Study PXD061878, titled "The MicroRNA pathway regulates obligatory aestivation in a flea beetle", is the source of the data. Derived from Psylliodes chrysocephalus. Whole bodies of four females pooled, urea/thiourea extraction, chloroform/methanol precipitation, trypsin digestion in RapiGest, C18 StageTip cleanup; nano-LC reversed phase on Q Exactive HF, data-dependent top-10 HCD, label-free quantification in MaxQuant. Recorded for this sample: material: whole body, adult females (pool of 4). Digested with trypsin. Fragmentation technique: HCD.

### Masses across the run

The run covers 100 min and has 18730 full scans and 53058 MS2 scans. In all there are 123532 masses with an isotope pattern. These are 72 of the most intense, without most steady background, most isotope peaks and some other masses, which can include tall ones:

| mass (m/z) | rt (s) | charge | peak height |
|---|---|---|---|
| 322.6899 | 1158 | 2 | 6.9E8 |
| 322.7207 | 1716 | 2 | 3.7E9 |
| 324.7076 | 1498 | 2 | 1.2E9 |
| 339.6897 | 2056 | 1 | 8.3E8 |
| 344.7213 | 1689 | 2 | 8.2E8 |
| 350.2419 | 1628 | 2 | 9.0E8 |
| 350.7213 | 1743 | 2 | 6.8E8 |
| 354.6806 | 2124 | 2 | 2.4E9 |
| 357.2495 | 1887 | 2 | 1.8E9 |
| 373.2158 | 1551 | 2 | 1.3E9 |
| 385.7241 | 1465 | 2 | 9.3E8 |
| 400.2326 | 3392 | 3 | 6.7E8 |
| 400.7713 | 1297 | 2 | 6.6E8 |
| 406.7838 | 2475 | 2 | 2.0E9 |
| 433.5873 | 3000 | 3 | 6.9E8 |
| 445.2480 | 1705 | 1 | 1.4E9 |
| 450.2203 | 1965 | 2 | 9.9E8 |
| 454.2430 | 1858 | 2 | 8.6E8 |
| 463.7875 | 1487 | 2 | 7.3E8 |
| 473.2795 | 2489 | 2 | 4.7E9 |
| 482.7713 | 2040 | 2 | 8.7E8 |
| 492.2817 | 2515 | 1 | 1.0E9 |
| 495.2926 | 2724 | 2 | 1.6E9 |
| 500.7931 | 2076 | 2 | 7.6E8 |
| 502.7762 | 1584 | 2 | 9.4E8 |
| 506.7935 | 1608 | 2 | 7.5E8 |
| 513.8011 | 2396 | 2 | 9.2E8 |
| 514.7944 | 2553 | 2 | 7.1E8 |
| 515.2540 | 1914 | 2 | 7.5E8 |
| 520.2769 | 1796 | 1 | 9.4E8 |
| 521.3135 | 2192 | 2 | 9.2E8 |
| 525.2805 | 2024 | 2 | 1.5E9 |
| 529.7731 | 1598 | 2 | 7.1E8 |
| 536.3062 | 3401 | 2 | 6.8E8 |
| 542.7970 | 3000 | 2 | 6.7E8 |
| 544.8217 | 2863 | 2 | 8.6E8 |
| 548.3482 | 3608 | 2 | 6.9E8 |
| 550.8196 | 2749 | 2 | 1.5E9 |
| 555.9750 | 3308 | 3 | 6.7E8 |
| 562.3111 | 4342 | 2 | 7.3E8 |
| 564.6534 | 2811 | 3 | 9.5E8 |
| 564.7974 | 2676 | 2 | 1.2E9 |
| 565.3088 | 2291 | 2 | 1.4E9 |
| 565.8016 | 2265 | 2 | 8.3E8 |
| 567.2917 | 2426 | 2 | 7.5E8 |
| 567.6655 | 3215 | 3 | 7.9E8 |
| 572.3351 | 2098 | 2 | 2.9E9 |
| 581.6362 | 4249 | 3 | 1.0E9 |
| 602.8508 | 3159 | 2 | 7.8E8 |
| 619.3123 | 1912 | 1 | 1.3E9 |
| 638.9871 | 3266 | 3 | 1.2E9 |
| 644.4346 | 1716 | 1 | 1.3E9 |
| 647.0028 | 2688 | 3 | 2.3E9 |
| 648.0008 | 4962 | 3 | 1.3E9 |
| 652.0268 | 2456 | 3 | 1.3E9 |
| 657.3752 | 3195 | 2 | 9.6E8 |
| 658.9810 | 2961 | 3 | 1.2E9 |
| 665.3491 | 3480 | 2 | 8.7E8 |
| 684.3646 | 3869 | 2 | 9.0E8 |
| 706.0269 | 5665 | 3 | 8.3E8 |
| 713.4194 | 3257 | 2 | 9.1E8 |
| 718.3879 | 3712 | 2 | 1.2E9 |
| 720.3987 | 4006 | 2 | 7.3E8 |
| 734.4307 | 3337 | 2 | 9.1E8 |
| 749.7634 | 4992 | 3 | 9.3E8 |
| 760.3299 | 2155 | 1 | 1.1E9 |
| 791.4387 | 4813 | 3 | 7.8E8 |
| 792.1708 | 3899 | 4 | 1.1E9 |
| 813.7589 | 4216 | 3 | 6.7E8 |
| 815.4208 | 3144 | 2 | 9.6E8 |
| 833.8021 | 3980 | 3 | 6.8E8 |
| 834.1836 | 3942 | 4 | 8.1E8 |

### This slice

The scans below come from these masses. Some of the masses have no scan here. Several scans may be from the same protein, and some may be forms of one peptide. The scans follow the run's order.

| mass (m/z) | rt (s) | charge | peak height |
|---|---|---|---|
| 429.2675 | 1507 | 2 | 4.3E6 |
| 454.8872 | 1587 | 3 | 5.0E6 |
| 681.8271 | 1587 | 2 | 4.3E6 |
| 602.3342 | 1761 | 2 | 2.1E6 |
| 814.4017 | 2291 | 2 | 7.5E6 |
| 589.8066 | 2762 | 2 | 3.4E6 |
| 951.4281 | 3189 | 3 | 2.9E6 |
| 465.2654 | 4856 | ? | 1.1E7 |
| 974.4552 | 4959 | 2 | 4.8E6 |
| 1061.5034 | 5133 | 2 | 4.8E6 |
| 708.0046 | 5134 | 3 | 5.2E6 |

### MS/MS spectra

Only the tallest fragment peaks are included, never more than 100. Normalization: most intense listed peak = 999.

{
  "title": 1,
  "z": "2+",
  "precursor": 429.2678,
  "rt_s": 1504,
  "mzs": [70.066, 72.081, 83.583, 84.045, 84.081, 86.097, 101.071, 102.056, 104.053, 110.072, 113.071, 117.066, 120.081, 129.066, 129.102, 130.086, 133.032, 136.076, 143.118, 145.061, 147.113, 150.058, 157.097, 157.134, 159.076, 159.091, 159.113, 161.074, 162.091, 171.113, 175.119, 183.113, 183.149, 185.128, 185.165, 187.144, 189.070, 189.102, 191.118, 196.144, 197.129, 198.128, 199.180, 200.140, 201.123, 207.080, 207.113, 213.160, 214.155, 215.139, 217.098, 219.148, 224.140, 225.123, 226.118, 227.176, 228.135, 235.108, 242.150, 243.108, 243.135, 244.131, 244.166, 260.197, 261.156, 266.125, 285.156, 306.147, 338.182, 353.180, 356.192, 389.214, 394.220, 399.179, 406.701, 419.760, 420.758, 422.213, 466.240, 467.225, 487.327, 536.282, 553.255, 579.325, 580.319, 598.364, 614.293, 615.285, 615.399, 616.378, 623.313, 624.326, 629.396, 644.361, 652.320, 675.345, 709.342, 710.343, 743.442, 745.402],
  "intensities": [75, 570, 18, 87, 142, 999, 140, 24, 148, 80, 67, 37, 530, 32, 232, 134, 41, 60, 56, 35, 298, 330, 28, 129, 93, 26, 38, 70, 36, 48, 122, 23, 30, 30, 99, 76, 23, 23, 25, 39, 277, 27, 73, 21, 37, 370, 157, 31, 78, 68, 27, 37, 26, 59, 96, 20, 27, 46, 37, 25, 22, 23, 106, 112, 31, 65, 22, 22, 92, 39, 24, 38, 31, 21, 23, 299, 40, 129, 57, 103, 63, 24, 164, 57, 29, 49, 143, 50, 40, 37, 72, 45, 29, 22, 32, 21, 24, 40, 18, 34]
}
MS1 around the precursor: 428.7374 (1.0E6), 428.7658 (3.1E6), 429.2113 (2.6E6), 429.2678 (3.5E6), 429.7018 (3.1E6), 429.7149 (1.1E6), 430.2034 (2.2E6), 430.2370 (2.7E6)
Peptide call: QLQNLIK at M+1 (very likely, 90%)
Ion assignments:
ion	m/z
imm(Q-17)	84.05
imm(K-17)	84.08
imm(L/I)	86.10
a1	101.07
y1-18	129.10
y1-17	130.09
y1	147.11
a2	214.16
b2-18	224.14
b2-17	225.12
b2	242.15
y4^2	244.17
y2	260.20
b3-17	353.18
internal LQN	356.19
parent-18^2	419.76
b4-18	466.24
b4-17	467.23
y4	487.33
b5-18	579.33

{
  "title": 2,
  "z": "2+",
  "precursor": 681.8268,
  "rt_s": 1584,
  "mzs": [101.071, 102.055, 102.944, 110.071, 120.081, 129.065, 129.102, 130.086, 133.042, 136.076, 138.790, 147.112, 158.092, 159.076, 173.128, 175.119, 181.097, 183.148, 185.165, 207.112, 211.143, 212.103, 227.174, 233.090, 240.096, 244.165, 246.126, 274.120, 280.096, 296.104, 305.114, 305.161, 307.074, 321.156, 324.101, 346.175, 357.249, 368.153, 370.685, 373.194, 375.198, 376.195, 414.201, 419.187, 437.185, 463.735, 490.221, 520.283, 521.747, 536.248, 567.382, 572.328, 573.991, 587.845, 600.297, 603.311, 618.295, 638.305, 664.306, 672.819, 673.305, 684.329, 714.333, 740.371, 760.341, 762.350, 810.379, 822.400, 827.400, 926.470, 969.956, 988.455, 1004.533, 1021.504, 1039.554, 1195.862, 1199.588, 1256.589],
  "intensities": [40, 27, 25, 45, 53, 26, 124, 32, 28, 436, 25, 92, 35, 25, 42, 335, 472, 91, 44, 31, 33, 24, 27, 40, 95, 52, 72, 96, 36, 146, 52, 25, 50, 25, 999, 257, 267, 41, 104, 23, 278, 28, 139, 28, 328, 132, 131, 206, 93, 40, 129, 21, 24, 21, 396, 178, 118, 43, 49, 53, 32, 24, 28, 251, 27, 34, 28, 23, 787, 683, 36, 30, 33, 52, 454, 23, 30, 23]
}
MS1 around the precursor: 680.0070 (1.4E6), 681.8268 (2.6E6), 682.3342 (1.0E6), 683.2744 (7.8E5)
Peptide call: YC(+57.02)IVSHLDAER (near certain, 99%)
Ion assignments:
ion	m/z
imm(E)	102.06
imm(H)	110.07
imm(C(cam))	133.04
imm(Y)	136.08
y1-17	158.09
y1	175.12
internal C(+57.02)I-28	246.13
internal C(+57.02)I	274.12
a2	296.10
b2	324.10
y6^2	370.69
y3	375.20
y7^2	414.20
b3	437.19
y8^2	463.74
y4	490.22
y9^2	520.28
b4	536.25
y10^2	600.30
y5	603.31
parent-18^2	672.82
parent-17^2	673.31
y6	740.37
b6	760.34
y7-17	810.38
y7	827.40
y8	926.47
b8	988.46
y9	1039.55
y10	1199.59

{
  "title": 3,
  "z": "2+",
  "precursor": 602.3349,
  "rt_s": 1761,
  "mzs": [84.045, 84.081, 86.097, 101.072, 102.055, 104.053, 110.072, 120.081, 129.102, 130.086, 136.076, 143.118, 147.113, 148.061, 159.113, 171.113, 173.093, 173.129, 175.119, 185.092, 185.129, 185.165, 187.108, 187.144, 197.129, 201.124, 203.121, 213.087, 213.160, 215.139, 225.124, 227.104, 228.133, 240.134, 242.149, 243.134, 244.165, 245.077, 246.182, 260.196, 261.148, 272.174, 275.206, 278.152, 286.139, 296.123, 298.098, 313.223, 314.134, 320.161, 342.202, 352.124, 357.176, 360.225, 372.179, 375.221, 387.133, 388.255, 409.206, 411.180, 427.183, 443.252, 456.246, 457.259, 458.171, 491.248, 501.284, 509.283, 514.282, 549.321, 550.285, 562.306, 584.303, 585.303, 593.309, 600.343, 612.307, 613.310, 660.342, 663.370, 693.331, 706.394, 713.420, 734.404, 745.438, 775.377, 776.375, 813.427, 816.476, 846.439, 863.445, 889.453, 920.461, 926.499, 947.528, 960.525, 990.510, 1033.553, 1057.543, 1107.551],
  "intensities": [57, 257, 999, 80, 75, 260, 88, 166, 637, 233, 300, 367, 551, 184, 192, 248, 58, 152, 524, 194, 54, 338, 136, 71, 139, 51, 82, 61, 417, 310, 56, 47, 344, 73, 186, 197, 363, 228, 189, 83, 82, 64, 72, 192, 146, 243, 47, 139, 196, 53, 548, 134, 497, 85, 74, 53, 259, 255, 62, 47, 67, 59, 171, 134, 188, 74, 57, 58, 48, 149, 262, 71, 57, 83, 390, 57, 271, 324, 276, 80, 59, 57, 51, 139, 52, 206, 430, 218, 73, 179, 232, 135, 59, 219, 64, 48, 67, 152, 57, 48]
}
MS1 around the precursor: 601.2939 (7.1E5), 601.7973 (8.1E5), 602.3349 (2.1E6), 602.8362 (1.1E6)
Peptide call: VAGIEALGTGTSK (very likely, 85%); or anything else (long shot, 15%)
Ion assignments:
ion	m/z
imm(E-18)	84.05
imm(K-17)	84.08
imm(L/I)	86.10
imm(E)	102.06
y1-18	129.10
y1-17	130.09
a2	143.12
y1	147.11
b2	171.11
b3	228.13
internal AGI	242.15
y6	550.29
y7	663.37
y8	734.40
y9	863.45
y11	1033.55
b12	1057.54

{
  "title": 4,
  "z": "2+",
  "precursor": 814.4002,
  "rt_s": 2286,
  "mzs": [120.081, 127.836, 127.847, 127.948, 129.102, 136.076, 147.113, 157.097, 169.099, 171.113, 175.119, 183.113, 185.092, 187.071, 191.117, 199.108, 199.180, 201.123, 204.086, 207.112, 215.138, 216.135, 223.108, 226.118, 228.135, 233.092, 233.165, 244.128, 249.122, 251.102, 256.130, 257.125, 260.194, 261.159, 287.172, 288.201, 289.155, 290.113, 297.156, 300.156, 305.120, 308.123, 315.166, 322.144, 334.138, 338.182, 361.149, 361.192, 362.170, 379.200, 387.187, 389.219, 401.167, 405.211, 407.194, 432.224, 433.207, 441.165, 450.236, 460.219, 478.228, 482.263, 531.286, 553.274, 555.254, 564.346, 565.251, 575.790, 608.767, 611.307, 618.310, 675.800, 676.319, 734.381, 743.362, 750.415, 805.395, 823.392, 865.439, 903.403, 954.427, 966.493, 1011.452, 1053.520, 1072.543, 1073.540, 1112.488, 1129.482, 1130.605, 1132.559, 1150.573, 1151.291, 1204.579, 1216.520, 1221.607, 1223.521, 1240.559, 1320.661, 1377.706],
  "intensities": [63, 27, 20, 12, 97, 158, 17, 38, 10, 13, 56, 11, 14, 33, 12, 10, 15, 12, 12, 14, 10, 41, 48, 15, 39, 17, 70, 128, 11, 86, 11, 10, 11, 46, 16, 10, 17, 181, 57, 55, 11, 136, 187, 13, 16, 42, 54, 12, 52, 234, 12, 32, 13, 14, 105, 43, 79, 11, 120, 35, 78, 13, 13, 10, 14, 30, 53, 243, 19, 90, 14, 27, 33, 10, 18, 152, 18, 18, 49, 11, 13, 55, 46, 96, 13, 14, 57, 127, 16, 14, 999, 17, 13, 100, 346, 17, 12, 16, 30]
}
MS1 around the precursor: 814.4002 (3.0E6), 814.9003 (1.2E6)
Peptide call: YSGVAPSTDGEIIYR (near certain, 99%)
Ion assignments:
ion	m/z
internal GV-28	129.10
imm(Y)	136.08
internal GV	157.10
internal AP	169.10
internal VA	171.11
y1	175.12
internal PS	185.09
internal GE	187.07
a2	223.11
internal SGV-18	226.12
internal GVA	228.14
b2-18	233.09
internal SGV	244.13
b2	251.10
internal APS	256.13
b3-18	290.11
internal GEI	300.16
b3	308.12
internal SGVA	315.17
y2	338.18
a4	379.20
internal PSTD	401.17
b4	407.19
a5	450.24
b5-18	460.22
b5	478.23
y4	564.35
y10^2	575.79
y11^2	611.31
y6	750.42
parent-18^2	805.40
y7	865.44
y8	966.49
y9	1053.52
y10-18	1132.56
y10	1150.57
y11-17	1204.58
y11	1221.61
y13	1377.71

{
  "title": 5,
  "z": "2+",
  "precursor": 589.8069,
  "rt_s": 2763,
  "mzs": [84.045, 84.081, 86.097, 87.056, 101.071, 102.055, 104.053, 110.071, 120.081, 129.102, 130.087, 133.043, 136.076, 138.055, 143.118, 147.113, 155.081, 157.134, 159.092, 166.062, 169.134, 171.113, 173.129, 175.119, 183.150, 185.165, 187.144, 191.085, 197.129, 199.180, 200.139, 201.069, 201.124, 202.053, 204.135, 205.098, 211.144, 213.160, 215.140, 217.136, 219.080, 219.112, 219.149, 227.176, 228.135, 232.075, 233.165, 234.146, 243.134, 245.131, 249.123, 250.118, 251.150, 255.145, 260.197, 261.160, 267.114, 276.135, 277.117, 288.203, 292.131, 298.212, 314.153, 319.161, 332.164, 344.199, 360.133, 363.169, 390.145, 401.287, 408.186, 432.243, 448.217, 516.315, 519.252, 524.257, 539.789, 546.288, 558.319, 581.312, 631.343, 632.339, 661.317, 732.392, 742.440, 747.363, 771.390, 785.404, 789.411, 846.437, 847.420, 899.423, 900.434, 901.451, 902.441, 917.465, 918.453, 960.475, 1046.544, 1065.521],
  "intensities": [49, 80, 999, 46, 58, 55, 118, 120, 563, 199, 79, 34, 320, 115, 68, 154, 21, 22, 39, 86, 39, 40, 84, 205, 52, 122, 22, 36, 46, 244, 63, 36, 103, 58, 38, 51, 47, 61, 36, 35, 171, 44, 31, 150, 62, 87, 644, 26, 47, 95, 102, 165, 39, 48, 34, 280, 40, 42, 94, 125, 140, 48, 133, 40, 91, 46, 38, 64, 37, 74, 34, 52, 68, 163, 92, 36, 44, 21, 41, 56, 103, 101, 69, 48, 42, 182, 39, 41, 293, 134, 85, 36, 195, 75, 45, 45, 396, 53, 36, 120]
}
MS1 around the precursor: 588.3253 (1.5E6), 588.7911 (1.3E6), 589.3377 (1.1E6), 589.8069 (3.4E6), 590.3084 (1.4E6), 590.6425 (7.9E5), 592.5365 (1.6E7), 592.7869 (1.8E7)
Peptide call: IFEELTNANK (near certain, 99%)
Ion assignments:
ion	m/z
imm(E-18)	84.05
imm(K-17)	84.08
imm(L/I)	86.10
imm(N)	87.06
imm(E)	102.06
imm(F)	120.08
y1-18	129.10
y1-17	130.09
y1	147.11
a2	233.17
b2	261.16
y9-18^2	524.26
y7	789.41
b7	847.42
b8	918.45
y9	1065.52

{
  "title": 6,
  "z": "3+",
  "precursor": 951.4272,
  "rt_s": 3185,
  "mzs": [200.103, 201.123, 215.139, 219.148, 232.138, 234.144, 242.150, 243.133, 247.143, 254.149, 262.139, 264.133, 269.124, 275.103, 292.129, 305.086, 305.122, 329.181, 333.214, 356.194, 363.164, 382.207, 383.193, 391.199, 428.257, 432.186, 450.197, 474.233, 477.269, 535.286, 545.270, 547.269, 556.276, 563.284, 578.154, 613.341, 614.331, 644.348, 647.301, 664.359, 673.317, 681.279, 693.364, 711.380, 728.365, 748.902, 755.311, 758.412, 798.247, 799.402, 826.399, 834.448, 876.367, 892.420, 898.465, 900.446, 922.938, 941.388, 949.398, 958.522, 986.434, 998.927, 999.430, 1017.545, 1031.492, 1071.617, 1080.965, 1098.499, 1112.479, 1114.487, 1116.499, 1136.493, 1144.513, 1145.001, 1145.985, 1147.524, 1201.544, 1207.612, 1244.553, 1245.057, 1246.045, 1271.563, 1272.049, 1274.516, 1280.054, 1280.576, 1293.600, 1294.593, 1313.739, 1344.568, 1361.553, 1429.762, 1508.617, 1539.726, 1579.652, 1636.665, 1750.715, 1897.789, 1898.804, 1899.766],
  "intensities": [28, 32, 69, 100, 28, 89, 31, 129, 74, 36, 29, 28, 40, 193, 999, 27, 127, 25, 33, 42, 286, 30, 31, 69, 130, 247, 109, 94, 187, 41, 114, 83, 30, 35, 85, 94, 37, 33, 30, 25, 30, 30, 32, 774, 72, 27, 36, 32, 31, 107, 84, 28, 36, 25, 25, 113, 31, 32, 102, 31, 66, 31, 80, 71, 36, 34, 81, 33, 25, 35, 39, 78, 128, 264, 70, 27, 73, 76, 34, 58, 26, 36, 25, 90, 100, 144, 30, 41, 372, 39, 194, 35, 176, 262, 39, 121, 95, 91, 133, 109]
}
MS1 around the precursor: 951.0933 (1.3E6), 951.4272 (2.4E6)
Peptide call: YQASIGAYVFNGAFSC(+57.02)QC(+57.02)DPHGSVSK at M+2 (very likely, 90%); or YQASIGAYVFN(+0.98)GAFSC(+57.02)QC(+57.02)DPHGSVSK at M+1 (long shot, 5%)
Either deamidation, or the instrument picked a heavier isotope.
Ion assignments (first sequence):
ion	m/z
internal QA	200.10
internal SI	201.12
internal VF-28	219.15
y2	234.14
internal IGA	242.15
internal VF	247.14
a2	264.13
b2-17	275.10
b2	292.13
internal ASIG	329.18
y3	333.21
y7^2	356.19
b3	363.16
internal GAYV	391.20
b4-18	432.19
b4	450.20
y5	477.27
a5	535.29
b5-18	545.27
b5	563.28
y6	614.33
b7-18	673.32
y12^2	681.28
y7-18	693.36
y7	711.38
y8	826.40
y17^2	949.40
y9	986.43
y18^2	998.93
y18^2 M+1	999.43
y10	1114.49
y21^2	1144.51
y23^2	1244.55
y23^2 M+1	1245.06
y24-17^2	1271.56
y11	1274.52
y24^2	1280.05
y12	1361.55
y13	1508.62
y14	1579.65
y15	1636.67
y16	1750.72
y17	1897.79
y17 M+1	1898.80

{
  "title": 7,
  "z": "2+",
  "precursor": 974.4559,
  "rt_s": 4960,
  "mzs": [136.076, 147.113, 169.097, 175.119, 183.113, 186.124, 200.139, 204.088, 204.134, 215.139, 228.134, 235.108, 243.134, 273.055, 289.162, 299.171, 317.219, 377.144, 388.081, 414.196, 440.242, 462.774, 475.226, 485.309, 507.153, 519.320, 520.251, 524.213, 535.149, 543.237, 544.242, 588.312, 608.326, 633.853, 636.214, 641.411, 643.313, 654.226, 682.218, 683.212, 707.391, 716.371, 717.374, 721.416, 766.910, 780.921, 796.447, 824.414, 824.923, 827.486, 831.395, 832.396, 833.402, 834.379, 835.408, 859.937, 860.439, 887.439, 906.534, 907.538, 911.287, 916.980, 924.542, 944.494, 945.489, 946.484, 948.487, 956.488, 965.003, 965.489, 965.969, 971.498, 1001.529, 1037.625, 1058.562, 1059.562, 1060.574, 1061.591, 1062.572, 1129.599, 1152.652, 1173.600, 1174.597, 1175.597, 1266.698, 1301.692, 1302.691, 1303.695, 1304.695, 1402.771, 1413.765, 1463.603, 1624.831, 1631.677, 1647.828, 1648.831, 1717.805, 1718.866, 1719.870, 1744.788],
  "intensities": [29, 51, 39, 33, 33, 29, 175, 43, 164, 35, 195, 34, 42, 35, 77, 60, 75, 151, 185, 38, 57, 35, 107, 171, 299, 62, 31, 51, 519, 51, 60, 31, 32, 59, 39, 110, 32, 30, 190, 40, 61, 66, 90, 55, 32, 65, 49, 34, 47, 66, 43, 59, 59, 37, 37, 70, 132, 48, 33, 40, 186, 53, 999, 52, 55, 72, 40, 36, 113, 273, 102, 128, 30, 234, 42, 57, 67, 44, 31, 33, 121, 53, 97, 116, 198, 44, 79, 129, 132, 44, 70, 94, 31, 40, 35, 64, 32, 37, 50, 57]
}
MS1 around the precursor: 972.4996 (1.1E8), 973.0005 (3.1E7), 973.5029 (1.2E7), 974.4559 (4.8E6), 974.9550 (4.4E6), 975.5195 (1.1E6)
Peptide call: C(+39.99)EDFFNDLPWRPAIGK (likely, 75%); or anything else (long shot, 25%)
Ion assignments:
ion	m/z
y1	147.11
internal PA	169.10
y2-18	186.12
y2	204.13
b2	273.06
y3	317.22
internal FND	377.14
b3	388.08
internal PWR	440.24
y8^2	462.77
y5	485.31
a4	507.15
y9^2	519.32
internal DFFN	524.21
b4	535.15
internal PWRPA	608.33
y11^2	633.85
y6	641.41
a5	654.23
b5	682.22
y12^2	707.39
internal PWRPAI	721.42
y13^2	780.92
y7	827.49
b7	911.29
y8	924.54
y9	1037.63
y10	1152.65
y11	1266.70
y12	1413.77
b11	1463.60
b14	1744.79

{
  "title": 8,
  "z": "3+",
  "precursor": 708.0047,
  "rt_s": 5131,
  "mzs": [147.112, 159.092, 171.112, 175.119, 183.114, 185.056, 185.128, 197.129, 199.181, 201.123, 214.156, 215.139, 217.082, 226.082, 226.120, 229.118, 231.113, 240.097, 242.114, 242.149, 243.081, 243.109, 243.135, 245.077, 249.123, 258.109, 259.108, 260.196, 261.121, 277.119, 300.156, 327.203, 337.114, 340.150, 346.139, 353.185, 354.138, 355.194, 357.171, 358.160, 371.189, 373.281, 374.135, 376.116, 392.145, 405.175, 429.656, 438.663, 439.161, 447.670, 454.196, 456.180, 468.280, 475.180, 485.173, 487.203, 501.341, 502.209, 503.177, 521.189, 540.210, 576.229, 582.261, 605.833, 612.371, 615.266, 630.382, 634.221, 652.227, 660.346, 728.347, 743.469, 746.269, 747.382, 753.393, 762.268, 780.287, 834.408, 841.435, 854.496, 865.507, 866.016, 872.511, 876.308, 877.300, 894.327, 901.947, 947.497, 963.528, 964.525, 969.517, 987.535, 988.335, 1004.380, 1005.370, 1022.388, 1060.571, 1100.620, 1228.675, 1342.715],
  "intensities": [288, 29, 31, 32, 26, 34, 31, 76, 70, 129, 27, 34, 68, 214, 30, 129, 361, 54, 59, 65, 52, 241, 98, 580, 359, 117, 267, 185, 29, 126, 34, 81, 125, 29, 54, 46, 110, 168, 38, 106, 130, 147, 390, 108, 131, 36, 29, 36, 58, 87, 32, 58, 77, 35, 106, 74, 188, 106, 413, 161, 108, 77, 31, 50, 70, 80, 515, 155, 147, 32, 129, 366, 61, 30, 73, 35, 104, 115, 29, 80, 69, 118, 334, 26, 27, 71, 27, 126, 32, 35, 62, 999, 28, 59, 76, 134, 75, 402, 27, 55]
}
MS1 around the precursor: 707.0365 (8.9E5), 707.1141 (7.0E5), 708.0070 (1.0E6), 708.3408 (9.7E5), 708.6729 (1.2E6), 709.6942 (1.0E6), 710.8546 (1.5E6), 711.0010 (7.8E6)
Peptide call: EFDEMQNQLDEIEQLLK (near certain, 99%)
Ion assignments:
ion	m/z
y1	147.11
internal LD-28	201.12
internal QL-28	214.16
internal EI-28	215.14
internal DE-28	217.08
internal LD	229.12
internal EQ-18	240.10
internal QL	242.15
internal QN	243.11
internal EI	243.14
internal DE	245.08
a2	249.12
internal EQ	258.11
b2-18	259.11
y2	260.20
b2	277.12
internal LDE-18	340.15
internal LDE	358.16
y3	373.28
b3-18	374.14
internal DEM	376.12
b3	392.15
internal DEIE	487.20
y4	501.34
internal MQNQ	502.21
b4-18	503.18
b4	521.19
y10-18^2	605.83
y5-18	612.37
y5	630.38
b5-18	634.22
b5	652.23
y6	743.47
b6-18	762.27
b6	780.29
y7-18	854.50
y7	872.51
b7-17	877.30
b7	894.33
y8-18	969.52
y8	987.54
b8-18	1004.38
b8-17	1005.37
b8	1022.39
y9	1100.62
y10	1228.68
y11	1342.72

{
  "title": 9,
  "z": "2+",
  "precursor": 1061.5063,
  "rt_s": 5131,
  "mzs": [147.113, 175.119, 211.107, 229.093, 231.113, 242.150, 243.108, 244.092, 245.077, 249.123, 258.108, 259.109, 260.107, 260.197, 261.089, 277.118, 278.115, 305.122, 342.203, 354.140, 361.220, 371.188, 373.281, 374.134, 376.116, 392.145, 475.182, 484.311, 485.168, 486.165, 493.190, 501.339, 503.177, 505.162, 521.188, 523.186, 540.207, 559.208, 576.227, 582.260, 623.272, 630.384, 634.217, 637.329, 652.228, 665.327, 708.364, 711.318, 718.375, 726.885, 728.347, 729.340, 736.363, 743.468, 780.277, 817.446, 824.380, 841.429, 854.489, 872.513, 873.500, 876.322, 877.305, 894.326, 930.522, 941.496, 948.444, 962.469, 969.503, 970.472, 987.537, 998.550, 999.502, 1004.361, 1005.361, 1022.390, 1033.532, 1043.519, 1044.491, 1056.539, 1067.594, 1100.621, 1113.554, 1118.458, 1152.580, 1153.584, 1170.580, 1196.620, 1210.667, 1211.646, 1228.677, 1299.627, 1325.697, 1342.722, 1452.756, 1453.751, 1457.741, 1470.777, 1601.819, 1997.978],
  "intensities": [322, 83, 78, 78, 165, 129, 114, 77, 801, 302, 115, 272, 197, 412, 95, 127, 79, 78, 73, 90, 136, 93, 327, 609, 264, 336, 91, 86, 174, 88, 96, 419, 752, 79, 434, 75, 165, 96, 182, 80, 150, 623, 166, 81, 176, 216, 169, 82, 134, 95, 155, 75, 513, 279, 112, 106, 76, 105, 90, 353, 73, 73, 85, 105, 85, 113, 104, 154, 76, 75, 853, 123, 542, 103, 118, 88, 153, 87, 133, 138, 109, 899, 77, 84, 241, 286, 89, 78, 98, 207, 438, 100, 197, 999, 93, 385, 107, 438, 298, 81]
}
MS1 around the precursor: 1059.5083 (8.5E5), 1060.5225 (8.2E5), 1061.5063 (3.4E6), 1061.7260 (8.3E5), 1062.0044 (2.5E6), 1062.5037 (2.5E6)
The same neutral mass as scan 8, in a different charge state and at about the same time. Shared peaks include scan 8's y4, y5, y6, y7, y8, y9, y10 and y11.
Peptide call: EFDEMQNQLDEIEQLLK (near certain, 99%)
Ion assignments:
ion	m/z
y1	147.11
internal QL	242.15
internal QN	243.11
internal DE	245.08
a2	249.12
internal EQ	258.11
b2-18	259.11
internal MQ	260.11
y2	260.20
internal EM	261.09
b2	277.12
y3	373.28
b3-18	374.13
internal DEM	376.12
b3	392.15
y4-17	484.31
a4	493.19
y4	501.34
b4-18	503.18
b4	521.19
internal FDEM	523.19
y5	630.38
b5-18	634.22
b5	652.23
y12-18^2	726.89
y6	743.47
y7	872.51
b7-18	876.32
b7-17	877.31
b7	894.33
y8	987.54
b8-17	1005.36
b8	1022.39
y9	1100.62
y10-18	1210.67
y10-17	1211.65
y10	1228.68
y11-17	1325.70
y11	1342.72
y12-18	1452.76
y12-17	1453.75
y12	1470.78
y13	1601.82

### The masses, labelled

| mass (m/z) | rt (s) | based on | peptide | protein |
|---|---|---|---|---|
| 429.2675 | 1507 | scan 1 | QLQNLIK at M+1 | Laminin subunit beta-1 (A0A9P0CS25) |
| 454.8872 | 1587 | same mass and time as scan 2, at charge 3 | YC(+57.02)IVSHLDAER | Laminin subunit beta-1 (A0A9P0CS25) |
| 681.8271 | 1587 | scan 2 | YC(+57.02)IVSHLDAER | Laminin subunit beta-1 (A0A9P0CS25) |
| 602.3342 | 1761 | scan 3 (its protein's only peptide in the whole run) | VAGIEALGTGTSK | DRBM domain-containing protein (A0A9P0GIQ0) (rests on one peptide) |
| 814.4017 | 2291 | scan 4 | YSGVAPSTDGEIIYR | Laminin subunit beta-1 (A0A9P0CS25) |
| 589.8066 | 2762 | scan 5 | IFEELTNANK | Laminin subunit beta-1 (A0A9P0CS25) |
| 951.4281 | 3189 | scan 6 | YQASIGAYVFNGAFSC(+57.02)QC(+57.02)DPHGSVSK at M+2 | Laminin subunit beta-1 (A0A9P0CS25) |
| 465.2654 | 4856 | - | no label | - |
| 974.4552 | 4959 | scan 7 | C(+39.99)EDFFNDLPWRPAIGK (uncertain) | Laminin subunit beta-1 (A0A9P0CS25), if the peptide is right |
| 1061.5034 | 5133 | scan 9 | EFDEMQNQLDEIEQLLK | Laminin subunit beta-1 (A0A9P0CS25) |
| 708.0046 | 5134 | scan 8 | EFDEMQNQLDEIEQLLK | Laminin subunit beta-1 (A0A9P0CS25) |

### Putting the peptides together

- Scans 1, 2, 4, 5, 6, 8 and 9: 6 peptides of Laminin subunit beta-1 (PSYICH_LOCUS4601, A0A9P0CS25). These scans cover residues 81-91, 212-226, 766-791, 1222-1238, 1480-1489 and 1751-1757 of its 1777 residues. Scan 7 may belong here too.